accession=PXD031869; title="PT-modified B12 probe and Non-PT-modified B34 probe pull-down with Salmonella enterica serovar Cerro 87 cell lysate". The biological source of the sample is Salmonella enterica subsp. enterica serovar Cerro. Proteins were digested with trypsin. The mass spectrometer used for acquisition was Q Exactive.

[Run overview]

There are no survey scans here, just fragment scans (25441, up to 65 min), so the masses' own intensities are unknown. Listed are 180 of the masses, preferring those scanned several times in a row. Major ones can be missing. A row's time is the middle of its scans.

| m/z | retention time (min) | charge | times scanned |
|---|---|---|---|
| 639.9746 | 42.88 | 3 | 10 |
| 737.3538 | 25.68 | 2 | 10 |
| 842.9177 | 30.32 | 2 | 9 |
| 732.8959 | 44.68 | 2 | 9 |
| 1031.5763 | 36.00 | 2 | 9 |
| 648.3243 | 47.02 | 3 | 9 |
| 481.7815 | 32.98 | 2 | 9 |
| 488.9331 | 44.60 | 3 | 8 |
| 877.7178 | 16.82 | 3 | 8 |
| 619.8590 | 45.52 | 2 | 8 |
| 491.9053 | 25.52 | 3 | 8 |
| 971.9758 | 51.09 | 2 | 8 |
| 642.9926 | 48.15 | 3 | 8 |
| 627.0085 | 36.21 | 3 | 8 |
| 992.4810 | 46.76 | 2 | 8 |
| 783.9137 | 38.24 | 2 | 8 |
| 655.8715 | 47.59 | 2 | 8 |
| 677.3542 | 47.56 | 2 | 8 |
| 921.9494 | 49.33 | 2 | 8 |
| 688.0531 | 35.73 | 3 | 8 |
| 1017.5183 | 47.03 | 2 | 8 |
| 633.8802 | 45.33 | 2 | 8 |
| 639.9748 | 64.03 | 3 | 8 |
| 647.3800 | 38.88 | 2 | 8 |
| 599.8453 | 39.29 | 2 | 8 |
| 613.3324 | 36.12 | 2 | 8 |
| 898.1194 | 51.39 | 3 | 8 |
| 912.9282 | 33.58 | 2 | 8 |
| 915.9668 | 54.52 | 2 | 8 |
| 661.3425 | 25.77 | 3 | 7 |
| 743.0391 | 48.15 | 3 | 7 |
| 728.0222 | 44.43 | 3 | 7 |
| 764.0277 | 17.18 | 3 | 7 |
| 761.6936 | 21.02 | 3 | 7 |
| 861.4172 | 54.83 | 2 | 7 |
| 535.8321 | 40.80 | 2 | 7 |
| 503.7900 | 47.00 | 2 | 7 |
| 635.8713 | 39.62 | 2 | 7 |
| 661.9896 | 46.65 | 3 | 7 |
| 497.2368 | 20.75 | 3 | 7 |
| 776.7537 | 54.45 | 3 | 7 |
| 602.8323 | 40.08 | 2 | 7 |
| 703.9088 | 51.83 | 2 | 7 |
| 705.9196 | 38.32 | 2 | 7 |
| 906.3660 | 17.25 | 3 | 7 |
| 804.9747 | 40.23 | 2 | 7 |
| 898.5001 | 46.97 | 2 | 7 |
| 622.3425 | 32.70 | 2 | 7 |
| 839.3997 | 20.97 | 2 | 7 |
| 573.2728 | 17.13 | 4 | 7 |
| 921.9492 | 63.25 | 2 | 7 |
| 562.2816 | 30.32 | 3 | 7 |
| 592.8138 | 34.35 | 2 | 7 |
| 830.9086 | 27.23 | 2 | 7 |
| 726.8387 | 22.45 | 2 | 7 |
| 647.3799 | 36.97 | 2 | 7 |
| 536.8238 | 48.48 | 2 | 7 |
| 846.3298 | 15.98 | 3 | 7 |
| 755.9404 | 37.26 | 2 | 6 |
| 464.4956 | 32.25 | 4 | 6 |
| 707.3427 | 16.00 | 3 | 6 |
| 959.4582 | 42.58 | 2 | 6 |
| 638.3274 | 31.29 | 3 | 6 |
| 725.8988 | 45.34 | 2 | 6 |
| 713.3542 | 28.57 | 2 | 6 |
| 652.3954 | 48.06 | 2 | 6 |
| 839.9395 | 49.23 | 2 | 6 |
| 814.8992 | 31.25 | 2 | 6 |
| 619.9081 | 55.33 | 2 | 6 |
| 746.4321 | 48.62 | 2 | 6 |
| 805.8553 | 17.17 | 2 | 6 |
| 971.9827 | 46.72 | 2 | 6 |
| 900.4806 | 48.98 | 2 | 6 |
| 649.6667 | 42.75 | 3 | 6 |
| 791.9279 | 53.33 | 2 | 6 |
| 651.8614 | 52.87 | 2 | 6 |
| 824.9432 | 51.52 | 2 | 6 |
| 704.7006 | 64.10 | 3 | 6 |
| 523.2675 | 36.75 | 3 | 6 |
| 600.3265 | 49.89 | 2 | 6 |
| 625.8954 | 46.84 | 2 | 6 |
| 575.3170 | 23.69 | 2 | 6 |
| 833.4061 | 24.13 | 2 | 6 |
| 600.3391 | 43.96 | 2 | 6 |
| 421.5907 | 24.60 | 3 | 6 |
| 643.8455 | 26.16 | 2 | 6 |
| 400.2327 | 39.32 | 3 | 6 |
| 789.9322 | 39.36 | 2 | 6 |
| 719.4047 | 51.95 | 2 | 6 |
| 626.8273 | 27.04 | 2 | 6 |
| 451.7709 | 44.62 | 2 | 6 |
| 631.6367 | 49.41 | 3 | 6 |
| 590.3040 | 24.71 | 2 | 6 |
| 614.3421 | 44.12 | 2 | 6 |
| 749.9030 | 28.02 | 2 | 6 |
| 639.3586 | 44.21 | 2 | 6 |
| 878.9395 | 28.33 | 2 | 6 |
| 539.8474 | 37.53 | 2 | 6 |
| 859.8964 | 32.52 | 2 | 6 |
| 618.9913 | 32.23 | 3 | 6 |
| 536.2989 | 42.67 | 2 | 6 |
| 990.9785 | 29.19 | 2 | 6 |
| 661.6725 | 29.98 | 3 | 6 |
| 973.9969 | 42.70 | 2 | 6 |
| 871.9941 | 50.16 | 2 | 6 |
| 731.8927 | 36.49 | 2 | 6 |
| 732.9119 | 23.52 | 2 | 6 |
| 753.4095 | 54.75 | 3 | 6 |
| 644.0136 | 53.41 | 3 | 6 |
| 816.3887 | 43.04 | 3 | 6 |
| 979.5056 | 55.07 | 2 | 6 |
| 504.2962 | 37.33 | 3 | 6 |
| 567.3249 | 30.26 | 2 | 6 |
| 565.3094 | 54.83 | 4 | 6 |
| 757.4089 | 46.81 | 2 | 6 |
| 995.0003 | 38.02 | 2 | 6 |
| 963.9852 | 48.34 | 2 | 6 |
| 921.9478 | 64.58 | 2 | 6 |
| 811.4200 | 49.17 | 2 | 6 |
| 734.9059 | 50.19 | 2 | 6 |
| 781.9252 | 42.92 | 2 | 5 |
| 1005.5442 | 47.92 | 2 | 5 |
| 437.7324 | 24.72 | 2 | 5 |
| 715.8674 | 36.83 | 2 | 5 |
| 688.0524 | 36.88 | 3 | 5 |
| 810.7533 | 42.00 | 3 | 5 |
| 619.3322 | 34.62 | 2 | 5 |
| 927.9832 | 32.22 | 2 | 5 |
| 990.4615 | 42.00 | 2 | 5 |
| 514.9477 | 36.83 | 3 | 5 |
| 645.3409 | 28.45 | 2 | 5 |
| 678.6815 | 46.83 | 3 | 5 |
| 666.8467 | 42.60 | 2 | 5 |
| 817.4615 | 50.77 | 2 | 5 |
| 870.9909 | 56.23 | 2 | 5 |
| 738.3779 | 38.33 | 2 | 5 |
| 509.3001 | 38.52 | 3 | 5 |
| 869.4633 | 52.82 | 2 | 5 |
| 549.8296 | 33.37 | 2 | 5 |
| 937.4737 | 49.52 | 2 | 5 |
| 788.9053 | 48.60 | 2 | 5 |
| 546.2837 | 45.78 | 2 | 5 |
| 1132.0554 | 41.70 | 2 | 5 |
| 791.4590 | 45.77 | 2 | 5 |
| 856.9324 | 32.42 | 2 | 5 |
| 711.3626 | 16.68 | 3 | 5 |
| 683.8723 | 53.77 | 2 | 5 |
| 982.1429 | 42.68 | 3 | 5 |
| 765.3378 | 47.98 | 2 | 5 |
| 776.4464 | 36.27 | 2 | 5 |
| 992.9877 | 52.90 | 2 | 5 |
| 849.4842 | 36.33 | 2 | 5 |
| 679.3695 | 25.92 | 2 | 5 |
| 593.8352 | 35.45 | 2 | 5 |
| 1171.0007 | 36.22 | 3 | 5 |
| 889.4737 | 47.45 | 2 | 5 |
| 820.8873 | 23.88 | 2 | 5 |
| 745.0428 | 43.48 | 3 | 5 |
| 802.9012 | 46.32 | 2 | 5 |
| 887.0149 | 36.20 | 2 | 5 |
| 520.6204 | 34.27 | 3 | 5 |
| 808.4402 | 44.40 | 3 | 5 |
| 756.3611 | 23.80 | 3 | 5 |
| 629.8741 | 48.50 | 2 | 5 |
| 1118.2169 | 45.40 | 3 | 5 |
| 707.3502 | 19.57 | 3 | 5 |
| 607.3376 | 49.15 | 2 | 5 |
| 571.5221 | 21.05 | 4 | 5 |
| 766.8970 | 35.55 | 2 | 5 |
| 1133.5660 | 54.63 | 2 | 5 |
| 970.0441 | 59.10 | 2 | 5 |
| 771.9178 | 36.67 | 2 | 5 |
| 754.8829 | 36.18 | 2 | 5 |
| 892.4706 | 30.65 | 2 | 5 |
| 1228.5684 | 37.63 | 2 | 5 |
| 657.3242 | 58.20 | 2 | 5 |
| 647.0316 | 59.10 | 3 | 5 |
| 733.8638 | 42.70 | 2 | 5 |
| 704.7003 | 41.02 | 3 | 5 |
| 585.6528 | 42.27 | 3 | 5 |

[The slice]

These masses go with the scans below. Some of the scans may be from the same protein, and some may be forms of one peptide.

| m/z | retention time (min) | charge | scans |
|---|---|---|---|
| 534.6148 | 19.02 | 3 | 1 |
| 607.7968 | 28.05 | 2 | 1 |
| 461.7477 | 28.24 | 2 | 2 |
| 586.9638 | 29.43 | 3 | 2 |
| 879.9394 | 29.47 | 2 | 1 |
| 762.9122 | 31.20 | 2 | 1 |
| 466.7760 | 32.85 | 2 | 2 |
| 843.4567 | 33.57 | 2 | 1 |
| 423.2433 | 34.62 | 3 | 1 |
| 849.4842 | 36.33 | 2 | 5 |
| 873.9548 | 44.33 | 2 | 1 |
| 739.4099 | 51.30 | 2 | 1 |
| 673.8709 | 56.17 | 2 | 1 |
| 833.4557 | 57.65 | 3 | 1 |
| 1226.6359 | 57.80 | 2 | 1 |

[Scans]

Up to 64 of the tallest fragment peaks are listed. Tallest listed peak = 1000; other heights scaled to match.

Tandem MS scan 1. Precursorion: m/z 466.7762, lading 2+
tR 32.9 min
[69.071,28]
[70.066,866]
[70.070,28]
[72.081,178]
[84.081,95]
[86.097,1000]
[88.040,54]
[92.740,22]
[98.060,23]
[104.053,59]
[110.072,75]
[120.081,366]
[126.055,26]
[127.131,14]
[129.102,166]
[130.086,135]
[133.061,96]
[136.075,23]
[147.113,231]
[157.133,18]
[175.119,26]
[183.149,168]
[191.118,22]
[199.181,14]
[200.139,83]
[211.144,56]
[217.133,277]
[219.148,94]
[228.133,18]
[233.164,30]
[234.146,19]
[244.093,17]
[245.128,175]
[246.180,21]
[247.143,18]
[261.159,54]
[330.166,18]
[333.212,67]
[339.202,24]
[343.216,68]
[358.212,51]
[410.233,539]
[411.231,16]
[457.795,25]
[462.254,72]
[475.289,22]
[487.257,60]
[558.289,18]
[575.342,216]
Marked peaks: 147.113 (y1+ +K); 246.180 (y2+ +V); 333.212 (y3+ +S); 462.254 (y4+ +E); 575.342 (y5+ +I); 410.233 (y7++ +PF); 211.144 (b2+ +IP); 358.212 (b3+ +F); 129.102 (y1-H2O+); 130.086 (y1-NH3+); 183.149 (a2+); 217.133 (internal PF-CO); 233.164 (internal FI-CO); 245.128 (internal PF); 261.159 (internal FI); 330.166 (internal IES); 487.257 (internal PFIE); 70.066 (imm. P); 72.081 (imm. V); 84.081 (imm. K-NH3); 86.097 (imm. L/I); 120.081 (imm. F)
First choice: IPFIESVK, confident

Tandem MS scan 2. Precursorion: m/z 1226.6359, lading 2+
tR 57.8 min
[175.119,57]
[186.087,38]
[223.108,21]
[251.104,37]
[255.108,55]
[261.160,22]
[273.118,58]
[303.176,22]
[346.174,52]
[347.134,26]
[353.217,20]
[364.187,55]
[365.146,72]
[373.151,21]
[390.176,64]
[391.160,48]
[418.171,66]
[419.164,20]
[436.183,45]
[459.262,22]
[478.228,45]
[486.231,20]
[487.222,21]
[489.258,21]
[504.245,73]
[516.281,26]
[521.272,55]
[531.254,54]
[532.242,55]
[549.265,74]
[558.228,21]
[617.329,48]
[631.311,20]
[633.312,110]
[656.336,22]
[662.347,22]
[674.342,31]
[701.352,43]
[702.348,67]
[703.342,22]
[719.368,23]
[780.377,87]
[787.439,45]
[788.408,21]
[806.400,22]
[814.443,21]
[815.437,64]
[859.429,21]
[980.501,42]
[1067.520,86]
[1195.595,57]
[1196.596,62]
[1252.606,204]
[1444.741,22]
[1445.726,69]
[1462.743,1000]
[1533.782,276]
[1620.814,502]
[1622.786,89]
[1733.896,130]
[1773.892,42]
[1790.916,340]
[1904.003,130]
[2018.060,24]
Marked peaks: no assignments
First choice: no confident match

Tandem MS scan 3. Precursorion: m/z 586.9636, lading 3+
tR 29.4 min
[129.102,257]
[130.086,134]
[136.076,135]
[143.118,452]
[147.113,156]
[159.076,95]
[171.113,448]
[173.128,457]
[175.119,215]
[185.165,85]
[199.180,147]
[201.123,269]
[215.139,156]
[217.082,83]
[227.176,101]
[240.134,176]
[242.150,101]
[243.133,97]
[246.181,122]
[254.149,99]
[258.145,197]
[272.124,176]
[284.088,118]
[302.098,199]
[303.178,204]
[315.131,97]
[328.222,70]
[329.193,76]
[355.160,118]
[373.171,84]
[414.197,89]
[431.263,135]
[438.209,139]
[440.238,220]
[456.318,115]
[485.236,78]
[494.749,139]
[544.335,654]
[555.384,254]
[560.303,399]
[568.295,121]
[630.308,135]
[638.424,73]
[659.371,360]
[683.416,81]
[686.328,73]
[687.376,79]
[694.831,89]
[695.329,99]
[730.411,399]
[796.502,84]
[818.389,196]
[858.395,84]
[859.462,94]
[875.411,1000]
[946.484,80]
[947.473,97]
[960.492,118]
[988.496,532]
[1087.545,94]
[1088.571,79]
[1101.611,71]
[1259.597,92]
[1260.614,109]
Marked peaks: 175.119 (y1+ +R); 303.178 (y3+ +GA); 440.238 (y4+ +H); 568.295 (y5+ +Q); 818.389 (y7+ +SY); 875.411 (y8+ +G); 438.209 (y8++); 988.496 (y9+ +L); 494.749 (y9++); 630.308 (y12++ +GDV); 694.831 (y13++ +E); 171.113 (b2+ +VA); 258.145 (b3+ +S); 240.134 (b3-H2O+); 143.118 (a2+); 159.076 (internal AS); 173.128 (internal SL-CO); 201.123 (internal SL); 215.139 (internal LE-CO); 243.133 (internal LE); 272.124 (internal GDV); 284.088 (internal EGD-H2O); 302.098 (internal EGD); 136.076 (imm. Y); 695.329 (y13++ M+1)
First choice: VASLEGDVLGSYQHGAR, confident

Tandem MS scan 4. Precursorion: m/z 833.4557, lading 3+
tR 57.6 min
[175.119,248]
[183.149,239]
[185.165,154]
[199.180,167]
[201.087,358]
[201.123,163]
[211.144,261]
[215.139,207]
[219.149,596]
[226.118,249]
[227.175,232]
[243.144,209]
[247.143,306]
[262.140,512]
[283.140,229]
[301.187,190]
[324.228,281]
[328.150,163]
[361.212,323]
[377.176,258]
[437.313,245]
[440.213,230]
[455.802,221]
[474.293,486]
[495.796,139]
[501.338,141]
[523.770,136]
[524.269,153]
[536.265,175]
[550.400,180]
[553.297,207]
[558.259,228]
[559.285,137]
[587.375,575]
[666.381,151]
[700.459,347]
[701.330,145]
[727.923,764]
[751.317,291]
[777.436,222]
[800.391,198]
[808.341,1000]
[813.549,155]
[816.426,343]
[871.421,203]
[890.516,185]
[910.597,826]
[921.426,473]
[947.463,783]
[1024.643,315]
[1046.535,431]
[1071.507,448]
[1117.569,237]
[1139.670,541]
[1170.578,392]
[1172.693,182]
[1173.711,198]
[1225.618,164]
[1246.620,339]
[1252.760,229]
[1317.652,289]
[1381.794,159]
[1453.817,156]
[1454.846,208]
Marked peaks: no assignments
First choice: no peptide assigned

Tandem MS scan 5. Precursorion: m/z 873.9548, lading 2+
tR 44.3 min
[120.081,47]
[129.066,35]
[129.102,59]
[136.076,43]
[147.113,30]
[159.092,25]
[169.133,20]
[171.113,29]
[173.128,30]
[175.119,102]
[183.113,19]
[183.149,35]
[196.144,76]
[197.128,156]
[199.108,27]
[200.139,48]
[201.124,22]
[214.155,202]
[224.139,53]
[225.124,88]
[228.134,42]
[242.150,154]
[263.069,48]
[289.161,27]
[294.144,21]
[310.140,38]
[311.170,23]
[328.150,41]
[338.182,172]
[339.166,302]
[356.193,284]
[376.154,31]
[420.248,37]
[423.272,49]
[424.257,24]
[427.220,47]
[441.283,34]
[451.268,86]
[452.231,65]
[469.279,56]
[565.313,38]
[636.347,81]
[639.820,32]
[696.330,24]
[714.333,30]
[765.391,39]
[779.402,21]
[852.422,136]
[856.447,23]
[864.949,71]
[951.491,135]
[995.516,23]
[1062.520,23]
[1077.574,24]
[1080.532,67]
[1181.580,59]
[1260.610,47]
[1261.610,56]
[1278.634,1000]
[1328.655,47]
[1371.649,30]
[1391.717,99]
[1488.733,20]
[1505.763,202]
Marked peaks: 175.119 (y1+ +R); 289.161 (y2+ +N); 565.313 (y4+ +IY); 636.347 (y5+ +A); 765.391 (y6+ +E); 852.422 (y7+ +S); 951.491 (y8+ +V); 1080.532 (y9+ +E); 1181.580 (y10+ +T); 1278.634 (y11+ +P); 639.820 (y11++); 1391.717 (y12+ +L); 1505.763 (y13+ +N); 242.150 (b2+ +QI); 356.193 (b3+ +N); 469.279 (b4+ +L); 1062.520 (y9-H2O+); 1261.610 (y11-NH3+); 1488.733 (y13-NH3+); 224.139 (b2-H2O+); 225.124 (b2-NH3+); 338.182 (b3-H2O+); 339.166 (b3-NH3+); 451.268 (b4-H2O+); 214.155 (a2+); 441.283 (a4+); 864.949 (precursor-H2O++); 171.113 (internal PT-CO); 199.108 (internal PT); 200.139 (internal IN-CO); 228.134 (internal IN); 310.140 (internal PTE-H2O); 328.150 (internal PTE); 427.220 (internal PTEV); 136.076 (imm. Y)
First choice: QINLPTEVSEAIYNR, confident

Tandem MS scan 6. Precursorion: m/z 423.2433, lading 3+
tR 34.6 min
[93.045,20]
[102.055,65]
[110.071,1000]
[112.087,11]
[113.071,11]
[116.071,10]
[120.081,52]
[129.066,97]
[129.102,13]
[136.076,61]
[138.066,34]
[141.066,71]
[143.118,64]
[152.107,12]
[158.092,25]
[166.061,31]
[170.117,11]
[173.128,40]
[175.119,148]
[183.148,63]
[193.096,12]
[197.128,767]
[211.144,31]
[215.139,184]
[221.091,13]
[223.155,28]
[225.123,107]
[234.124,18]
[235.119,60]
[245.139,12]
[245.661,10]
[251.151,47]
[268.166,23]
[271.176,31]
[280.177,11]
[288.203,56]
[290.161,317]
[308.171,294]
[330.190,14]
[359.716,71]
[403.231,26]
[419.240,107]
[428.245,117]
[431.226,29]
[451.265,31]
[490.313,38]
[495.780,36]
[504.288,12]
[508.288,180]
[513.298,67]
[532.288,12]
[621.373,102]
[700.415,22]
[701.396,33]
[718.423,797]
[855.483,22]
Marked peaks: 175.119 (y1+ +R); 288.203 (y2+ +L); 451.265 (y3+ +Y); 508.288 (y4+ +G); 621.373 (y5+ +L); 718.423 (y6+ +P); 359.716 (y6++); 855.483 (y7+ +H); 428.245 (y7++); 513.298 (y9++ +GL); 158.092 (y1-NH3+); 271.176 (y2-NH3+); 701.396 (y6-NH3+); 225.123 (b2-H2O+); 532.288 (b5-H2O+); 102.055 (a1+); 215.139 (a2+); 183.148 (internal PL-CO); 193.096 (internal GY-CO); 211.144 (internal PL); 221.091 (internal GY); 223.155 (internal LH-CO); 235.119 (internal HP); 251.151 (internal LH); 268.166 (internal PLG); 308.171 (internal GLH); 431.226 (internal PLGY); 110.071 (imm. H); 112.087 (imm. R-NH3); 136.076 (imm. Y)
First choice: ELGLHPLGYLR, confident

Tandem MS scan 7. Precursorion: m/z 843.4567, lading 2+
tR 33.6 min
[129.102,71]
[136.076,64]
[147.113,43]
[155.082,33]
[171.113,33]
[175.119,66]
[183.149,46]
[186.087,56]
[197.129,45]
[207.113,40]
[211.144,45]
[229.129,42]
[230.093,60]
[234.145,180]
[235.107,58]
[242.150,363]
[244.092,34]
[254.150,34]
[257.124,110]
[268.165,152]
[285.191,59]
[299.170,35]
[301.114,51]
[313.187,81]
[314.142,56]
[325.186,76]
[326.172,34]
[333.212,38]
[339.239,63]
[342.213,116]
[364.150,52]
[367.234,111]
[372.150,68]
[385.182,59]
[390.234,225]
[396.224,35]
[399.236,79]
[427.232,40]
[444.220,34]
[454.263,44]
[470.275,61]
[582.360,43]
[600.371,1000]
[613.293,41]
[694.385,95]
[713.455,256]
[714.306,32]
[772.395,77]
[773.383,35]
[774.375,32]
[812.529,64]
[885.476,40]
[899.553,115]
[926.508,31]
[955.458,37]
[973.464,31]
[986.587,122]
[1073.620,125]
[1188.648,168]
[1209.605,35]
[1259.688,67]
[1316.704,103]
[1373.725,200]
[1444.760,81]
Marked peaks: 147.113 (y1+ +K); 234.145 (y2+ +S); 333.212 (y3+ +V); 390.234 (y4+ +G); 600.371 (y6+ +PI); 713.455 (y7+ +L); 812.529 (y8+ +V); 899.553 (y9+ +S); 986.587 (y10+ +S); 1073.620 (y11+ +S); 1188.648 (y12+ +D); 1259.688 (y13+ +A); 1316.704 (y14+ +G); 1373.725 (y15+ +G); 1444.760 (y16+ +A); 242.150 (b3+ +AGI); 313.187 (b4+ +A); 427.232 (b6+ +GG); 613.293 (b8+ +AD); 973.464 (b12+); 129.102 (y1-H2O+); 582.360 (y6-H2O+); 285.191 (a4+); 399.236 (a6+); 171.113 (internal GI); 183.149 (internal LP-CO); 186.087 (internal AGG); 211.144 (internal LP); 244.092 (internal GAD); 257.124 (internal AGGA); 268.165 (internal PIG); 299.170 (internal GIAG); 301.114 (internal GGAD); 367.234 (internal PIGV); 454.263 (internal PIGVS)
First choice: AGIAGGADSSSVLPIGVSK, confident

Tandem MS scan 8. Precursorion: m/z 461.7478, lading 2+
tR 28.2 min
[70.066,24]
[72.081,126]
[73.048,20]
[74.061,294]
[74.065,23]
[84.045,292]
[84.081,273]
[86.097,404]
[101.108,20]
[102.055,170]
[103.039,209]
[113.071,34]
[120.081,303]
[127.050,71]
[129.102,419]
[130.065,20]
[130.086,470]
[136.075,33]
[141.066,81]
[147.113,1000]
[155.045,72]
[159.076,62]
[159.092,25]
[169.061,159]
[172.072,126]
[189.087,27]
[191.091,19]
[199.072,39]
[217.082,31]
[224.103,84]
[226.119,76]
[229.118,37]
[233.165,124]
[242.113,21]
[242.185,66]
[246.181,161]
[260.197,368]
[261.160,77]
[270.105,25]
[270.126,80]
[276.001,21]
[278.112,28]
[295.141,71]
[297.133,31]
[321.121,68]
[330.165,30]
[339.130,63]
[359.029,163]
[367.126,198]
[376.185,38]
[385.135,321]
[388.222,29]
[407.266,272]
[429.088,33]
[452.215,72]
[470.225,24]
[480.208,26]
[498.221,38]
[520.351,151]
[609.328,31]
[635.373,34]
Marked peaks: 147.113 (y1+ +K); 260.197 (y2+ +L); 407.266 (y3+ +F); 520.351 (y4+ +L); 635.373 (y5+ +D); 129.102 (y1-H2O+); 130.086 (y1-NH3+); 242.185 (y2-H2O+); 388.222 (y7-H2O++); 169.061 (b2-H2O+); 385.135 (b4-H2O+); 498.221 (b5-H2O+); 102.055 (a1+); 159.076 (a2+); 189.087 (internal TD-CO); 199.072 (internal TD-H2O); 217.082 (internal TD); 229.118 (internal DL); 233.165 (internal LF-CO); 261.160 (internal LF); 330.165 (internal TDL); 376.185 (internal DLF); 74.061 (imm. T); 84.045 (imm. E-H2O); 84.081 (imm. K-NH3); 86.097 (imm. L/I); 101.108 (imm. K); 120.081 (imm. F)
First choice: EGTDLFLK, fairly confident

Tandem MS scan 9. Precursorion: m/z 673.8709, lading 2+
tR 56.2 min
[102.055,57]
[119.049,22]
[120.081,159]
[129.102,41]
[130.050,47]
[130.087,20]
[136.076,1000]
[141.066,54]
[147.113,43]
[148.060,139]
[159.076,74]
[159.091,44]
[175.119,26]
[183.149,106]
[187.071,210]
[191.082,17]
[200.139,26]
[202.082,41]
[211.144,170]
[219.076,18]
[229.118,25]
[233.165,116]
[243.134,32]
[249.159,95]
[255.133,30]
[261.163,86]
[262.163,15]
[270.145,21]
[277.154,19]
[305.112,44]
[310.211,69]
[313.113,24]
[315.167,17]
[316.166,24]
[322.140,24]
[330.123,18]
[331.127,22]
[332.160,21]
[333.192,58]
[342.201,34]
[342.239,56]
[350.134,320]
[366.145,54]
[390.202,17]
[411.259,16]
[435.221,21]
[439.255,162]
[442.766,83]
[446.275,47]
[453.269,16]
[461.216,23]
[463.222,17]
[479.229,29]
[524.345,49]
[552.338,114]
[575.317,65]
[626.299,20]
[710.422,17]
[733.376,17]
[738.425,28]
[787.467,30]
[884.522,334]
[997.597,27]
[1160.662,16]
Marked peaks: 147.113 (y1+ +K); 333.192 (y2+ +W); 446.275 (y3+ +L); 575.317 (y4+ +E); 787.467 (y6+ +LV); 884.522 (y7+ +P); 442.766 (y7++); 997.597 (y8+ +L); 1160.662 (y9+ +Y); 187.071 (b2+ +GE); 350.134 (b3+ +Y); 463.222 (b4+ +L); 129.102 (y1-H2O+); 130.087 (y1-NH3+); 316.166 (y2-NH3+); 159.076 (a2+); 322.140 (a3+); 435.221 (a4+); 183.149 (internal LP-CO); 211.144 (internal LP); 229.118 (internal VE); 243.134 (internal EL); 249.159 (internal YL-CO); 277.154 (internal YL); 310.211 (internal PLV); 342.201 (internal LVE); 439.255 (internal PLVE); 552.338 (internal PLVEL); 102.055 (imm. E); 136.076 (imm. Y); 159.091 (imm. W)
First choice: GEYLPLVELWK, confident

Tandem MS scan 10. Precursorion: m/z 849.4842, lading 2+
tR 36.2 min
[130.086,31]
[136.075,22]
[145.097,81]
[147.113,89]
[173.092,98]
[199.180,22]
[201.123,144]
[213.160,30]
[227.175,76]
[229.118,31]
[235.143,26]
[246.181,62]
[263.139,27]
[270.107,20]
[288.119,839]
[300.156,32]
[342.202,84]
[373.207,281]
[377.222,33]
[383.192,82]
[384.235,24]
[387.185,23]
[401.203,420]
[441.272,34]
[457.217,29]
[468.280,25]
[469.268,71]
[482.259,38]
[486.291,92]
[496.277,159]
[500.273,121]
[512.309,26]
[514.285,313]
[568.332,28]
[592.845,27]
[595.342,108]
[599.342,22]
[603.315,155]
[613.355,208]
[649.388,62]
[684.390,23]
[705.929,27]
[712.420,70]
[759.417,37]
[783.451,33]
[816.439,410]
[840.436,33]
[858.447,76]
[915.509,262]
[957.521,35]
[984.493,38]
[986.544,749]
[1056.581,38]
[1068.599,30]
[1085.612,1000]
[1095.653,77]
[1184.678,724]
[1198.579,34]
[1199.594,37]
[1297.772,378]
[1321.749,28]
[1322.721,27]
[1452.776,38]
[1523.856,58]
Marked peaks: no assignments
First choice: unassigned

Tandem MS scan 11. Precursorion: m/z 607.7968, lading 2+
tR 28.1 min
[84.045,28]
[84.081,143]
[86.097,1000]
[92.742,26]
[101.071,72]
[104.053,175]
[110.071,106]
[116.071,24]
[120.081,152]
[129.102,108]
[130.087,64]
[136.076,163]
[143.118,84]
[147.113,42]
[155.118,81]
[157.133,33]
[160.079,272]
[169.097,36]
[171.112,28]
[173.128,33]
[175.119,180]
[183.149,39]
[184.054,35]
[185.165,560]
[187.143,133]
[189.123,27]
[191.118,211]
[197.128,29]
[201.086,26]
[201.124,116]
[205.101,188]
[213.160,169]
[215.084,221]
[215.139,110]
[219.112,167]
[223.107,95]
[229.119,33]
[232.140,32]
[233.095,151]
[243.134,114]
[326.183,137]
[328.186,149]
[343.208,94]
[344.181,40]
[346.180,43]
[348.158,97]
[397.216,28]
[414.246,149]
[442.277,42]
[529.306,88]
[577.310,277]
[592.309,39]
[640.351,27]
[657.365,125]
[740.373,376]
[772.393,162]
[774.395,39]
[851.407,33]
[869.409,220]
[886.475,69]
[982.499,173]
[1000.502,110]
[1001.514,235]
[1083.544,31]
Marked peaks: 175.119 (y1+ +R); 343.208 (y3+ +PA); 414.246 (y4+ +A); 577.310 (y5+ +Y); 740.373 (y6+ +Y); 869.409 (y7+ +E); 982.499 (y8+ +L); 1083.544 (y9+ +T); 233.095 (b2+ +MT); 346.180 (b3+ +L); 326.183 (y3-NH3+); 397.216 (y4-NH3+); 851.407 (y7-H2O+); 215.084 (b2-H2O+); 205.101 (a2+); 169.097 (internal AP); 187.143 (internal TL-CO); 197.128 (internal TL-H2O); 215.139 (internal TL); 243.134 (internal LE); 344.181 (internal TLE); 84.045 (imm. E-H2O); 86.097 (imm. L/I); 104.053 (imm. M); 136.076 (imm. Y)
First choice: MTLEYYAPAR, confident
Probable second peptide in the scan: VIDIDQSPIGR/2 at m/z 606.83, with 213.160 (b2+); 232.140 (y2+); 328.186 (b3+); 442.277 (y4+); 529.306 (y5+); 657.365 (y6+); 772.393 (y7+); 1000.502 (y9+)

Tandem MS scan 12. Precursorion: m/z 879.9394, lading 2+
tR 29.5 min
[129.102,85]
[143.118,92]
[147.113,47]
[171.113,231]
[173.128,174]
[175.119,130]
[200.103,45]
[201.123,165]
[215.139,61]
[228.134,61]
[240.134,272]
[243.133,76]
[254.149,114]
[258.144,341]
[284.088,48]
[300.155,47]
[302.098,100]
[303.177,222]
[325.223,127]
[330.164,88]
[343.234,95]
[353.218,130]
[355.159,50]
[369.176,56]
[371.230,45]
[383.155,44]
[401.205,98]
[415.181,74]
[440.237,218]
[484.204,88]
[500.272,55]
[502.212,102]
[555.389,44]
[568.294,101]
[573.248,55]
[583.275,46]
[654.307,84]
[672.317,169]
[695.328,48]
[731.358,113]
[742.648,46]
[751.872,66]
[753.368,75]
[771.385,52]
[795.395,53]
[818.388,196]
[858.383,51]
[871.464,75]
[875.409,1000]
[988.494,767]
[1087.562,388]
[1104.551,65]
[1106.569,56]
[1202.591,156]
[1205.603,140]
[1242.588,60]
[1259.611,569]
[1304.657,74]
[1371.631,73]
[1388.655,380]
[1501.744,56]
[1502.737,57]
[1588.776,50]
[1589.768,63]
Same neutral mass as scan 3, in a different charge state and at about the same time. Shared peaks include that scan's b3+, y1+, y3+, y4+, y5+, y7+, y8+ and y9+.
Marked peaks: 175.119 (y1+ +R); 303.177 (y3+ +GA); 440.237 (y4+ +H); 568.294 (y5+ +Q); 731.358 (y6+ +Y); 818.388 (y7+ +S); 875.409 (y8+ +G); 988.494 (y9+ +L); 1087.562 (y10+ +V); 1202.591 (y11+ +D); 1259.611 (y12+ +G); 1388.655 (y13+ +E); 1501.744 (y14+ +L); 1588.776 (y15+ +S); 171.113 (b2+ +VA); 258.144 (b3+ +S); 371.230 (b4+ +L); 500.272 (b5+ +E); 672.317 (b7+ +GD); 771.385 (b8+ +V); 858.383 (y8-NH3+); 1242.588 (y12-NH3+); 1371.631 (y13-NH3+); 240.134 (b3-H2O+); 353.218 (b4-H2O+); 654.307 (b7-H2O+); 143.118 (a2+); 173.128 (internal SL-CO); 201.123 (internal SL); 215.139 (internal LE-CO); 243.133 (internal LE); 284.088 (internal EGD-H2O); 300.155 (internal LEG); 302.098 (internal EGD); 330.164 (internal SLE); 401.205 (internal ASLE); 415.181 (internal LEGD); 1502.737 (y14+ M+1); 1589.768 (y15+ M+1)
First choice: VASLEGDVLGSYQHGAR, confident
Probable second peptide in the scan: KTLLVTTGSEAVENAVK/2 at m/z 880.50, with 147.113 (y1+); 343.234 (b3+); 555.389 (b5+); 1104.551 (y11+); 1205.603 (y12+)

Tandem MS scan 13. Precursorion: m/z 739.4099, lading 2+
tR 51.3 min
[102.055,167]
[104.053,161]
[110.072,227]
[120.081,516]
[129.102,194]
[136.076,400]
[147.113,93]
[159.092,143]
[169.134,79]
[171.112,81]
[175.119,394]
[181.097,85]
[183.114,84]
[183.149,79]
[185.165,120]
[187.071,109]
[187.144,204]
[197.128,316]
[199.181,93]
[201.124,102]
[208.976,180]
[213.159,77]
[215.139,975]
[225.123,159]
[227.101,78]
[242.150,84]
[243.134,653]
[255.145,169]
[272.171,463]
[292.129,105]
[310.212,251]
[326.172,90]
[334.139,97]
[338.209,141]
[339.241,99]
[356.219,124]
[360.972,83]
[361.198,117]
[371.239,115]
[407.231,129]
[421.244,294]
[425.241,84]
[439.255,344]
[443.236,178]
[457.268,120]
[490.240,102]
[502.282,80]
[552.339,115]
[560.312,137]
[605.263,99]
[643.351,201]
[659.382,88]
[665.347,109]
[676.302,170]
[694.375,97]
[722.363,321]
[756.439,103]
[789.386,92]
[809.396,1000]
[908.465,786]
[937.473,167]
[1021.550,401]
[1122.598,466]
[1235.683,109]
Marked peaks: 175.119 (y1+ +R); 272.171 (y2+ +P); 371.239 (y3+ +V); 502.282 (y4+ +M); 665.347 (y5+ +Y); 722.363 (y6+ +G); 809.396 (y7+ +S); 908.465 (y8+ +V); 1021.550 (y9+ +L); 1122.598 (y10+ +T); 1235.683 (y11+ +L); 243.134 (b2+ +EL); 356.219 (b3+ +L); 457.268 (b4+ +T); 255.145 (y2-NH3+); 225.123 (b2-H2O+); 338.209 (b3-H2O+); 439.255 (b4-H2O+); 552.339 (b5-H2O+); 102.055 (a1+); 215.139 (a2+); 169.134 (internal VP-CO); 185.165 (internal LV-CO); 197.128 (internal VP); 213.159 (internal LV); 104.053 (imm. M); 136.076 (imm. Y)
First choice: ELLTLVSGYMVPR, confident

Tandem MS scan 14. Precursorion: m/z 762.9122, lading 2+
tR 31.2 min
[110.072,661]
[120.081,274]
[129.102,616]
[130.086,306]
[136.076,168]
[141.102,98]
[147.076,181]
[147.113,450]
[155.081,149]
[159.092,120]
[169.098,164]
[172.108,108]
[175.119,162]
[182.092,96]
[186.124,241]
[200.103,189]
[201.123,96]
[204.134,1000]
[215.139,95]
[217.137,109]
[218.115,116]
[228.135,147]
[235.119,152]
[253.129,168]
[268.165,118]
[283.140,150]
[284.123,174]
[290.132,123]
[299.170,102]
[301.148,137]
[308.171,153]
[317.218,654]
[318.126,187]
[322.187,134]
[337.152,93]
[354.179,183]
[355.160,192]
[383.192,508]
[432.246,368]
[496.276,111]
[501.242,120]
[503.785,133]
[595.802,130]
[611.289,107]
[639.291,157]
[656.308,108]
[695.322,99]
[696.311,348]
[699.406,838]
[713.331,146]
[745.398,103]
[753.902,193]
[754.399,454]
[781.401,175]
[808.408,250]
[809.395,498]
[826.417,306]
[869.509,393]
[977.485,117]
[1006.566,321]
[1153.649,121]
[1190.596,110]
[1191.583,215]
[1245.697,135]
Marked peaks: 147.113 (y1+ +K); 204.134 (y2+ +G); 317.218 (y3+ +L); 432.246 (y4+ +D); 699.406 (y7+ +PAV); 869.509 (y9+ +GI); 1006.566 (y10+ +H); 503.785 (y10++); 1153.649 (y11+ +F); 200.103 (b2+ +QA); 301.148 (b3+ +T); 656.308 (b6+ +AFH); 713.331 (b7+ +G); 826.417 (b8+ +I); 129.102 (y1-H2O+); 130.086 (y1-NH3+); 186.124 (y2-H2O+); 182.092 (b2-H2O+); 283.140 (b3-H2O+); 284.123 (b3-NH3+); 354.179 (b4-H2O+); 355.160 (b4-NH3+); 501.242 (b5-H2O+); 639.291 (b6-NH3+); 695.322 (b7-H2O+); 696.311 (b7-NH3+); 808.408 (b8-H2O+); 809.395 (b8-NH3+); 977.485 (b10-NH3+); 1190.596 (b12-H2O+); 1191.583 (b12-NH3+); 595.802 (b12-H2O++); 172.108 (a2+); 753.902 (precursor-H2O++); 754.399 (precursor-NH3++); 141.102 (internal PA-CO); 169.098 (internal PA); 268.165 (internal GIP); 308.171 (internal HGI); 383.192 (internal PAVD); 496.276 (internal PAVDL); 110.072 (imm. H); 120.081 (imm. F)
First choice: QATAFHGIPAVDLGK, confident

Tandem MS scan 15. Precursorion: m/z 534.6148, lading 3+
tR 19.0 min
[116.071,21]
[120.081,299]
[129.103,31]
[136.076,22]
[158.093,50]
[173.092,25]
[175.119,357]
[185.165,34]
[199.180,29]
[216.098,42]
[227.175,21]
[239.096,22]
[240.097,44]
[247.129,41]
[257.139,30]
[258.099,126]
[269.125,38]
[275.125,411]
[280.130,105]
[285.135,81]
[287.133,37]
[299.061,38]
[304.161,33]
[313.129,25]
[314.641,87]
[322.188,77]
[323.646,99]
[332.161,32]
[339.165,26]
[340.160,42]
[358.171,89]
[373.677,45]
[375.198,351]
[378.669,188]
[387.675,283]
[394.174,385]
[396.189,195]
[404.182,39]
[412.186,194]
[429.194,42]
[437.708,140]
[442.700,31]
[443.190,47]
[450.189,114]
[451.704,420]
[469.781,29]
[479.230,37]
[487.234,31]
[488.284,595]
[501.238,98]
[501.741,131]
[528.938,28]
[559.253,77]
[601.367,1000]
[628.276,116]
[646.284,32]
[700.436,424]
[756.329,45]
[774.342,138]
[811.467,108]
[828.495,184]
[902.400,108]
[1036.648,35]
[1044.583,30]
Marked peaks: 175.119 (y1+ +R); 304.161 (y2+ +E); 375.198 (y3+ +A); 488.284 (y4+ +L); 601.367 (y5+ +L); 700.436 (y6+ +V); 828.495 (y7+ +Q); 275.125 (b2+ +HH); 412.186 (b3+ +H); 559.253 (b4+ +F); 280.130 (b4++); 646.284 (b5+ +S); 323.646 (b5++); 774.342 (b6+ +Q); 387.675 (b6++); 902.400 (b7+ +Q); 451.704 (b7++); 501.238 (b8++ +V); 158.093 (y1-NH3+); 287.133 (y2-NH3+); 358.171 (y3-NH3+); 811.467 (y7-NH3+); 394.174 (b3-H2O+); 628.276 (b5-H2O+); 314.641 (b5-H2O++); 756.329 (b6-H2O+); 378.669 (b6-H2O++); 442.700 (b7-H2O++); 443.190 (b7-NH3++); 247.129 (a2+); 528.938 (precursor-NH3+++); 199.180 (internal LL-CO); 216.098 (internal SQ); 227.175 (internal LL); 257.139 (internal HF-CO); 285.135 (internal HF); 120.081 (imm. F)
First choice: HHHFSQQVLLAER, confident

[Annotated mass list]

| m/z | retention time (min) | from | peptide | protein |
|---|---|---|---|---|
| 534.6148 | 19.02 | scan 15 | HHHFSQQVLLAER | ybgC |
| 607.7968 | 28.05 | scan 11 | MTLEYYAPAR | ybgC |
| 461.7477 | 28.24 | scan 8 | EGTDLFLK | rpsD |
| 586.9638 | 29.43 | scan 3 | VASLEGDVLGSYQHGAR | tsf |
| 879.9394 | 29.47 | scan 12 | VASLEGDVLGSYQHGAR | tsf |
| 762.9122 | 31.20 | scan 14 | QATAFHGIPAVDLGK | fadI |
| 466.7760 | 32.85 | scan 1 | IPFIESVK | hflC |
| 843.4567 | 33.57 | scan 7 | AGIAGGADSSSVLPIGVSK | fadI |
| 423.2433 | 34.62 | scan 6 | ELGLHPLGYLR | fadI |
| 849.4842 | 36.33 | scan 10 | unknown | - |
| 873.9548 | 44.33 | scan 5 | QINLPTEVSEAIYNR | hflC |
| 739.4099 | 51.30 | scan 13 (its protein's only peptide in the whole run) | ELLTLVSGYMVPR | epmB (rests on one peptide) |
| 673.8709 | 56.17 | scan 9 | GEYLPLVELWK | cheA |
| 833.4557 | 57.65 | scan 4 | unknown | - |
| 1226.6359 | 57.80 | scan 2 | unknown | - |

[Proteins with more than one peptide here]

- Scans 1 and 5: 2 peptides of Protein HflC (hflC, A0A2T9QD76). These scans cover residues 56-63 and 212-226 of its 334 residues.
- Scans 6, 7 and 14: 3 peptides of 3-ketoacyl-CoA thiolase (fadI, A0A2T9QCA7). These scans cover residues 28-42, 120-138 and 292-302 of its 436 residues.
- Scans 11 and 15: 2 peptides of Acyl-CoA thioester hydrolase YbgC (ybgC, A0A2T9QAG2). These scans cover residues 42-54 and 62-71 of its 134 residues.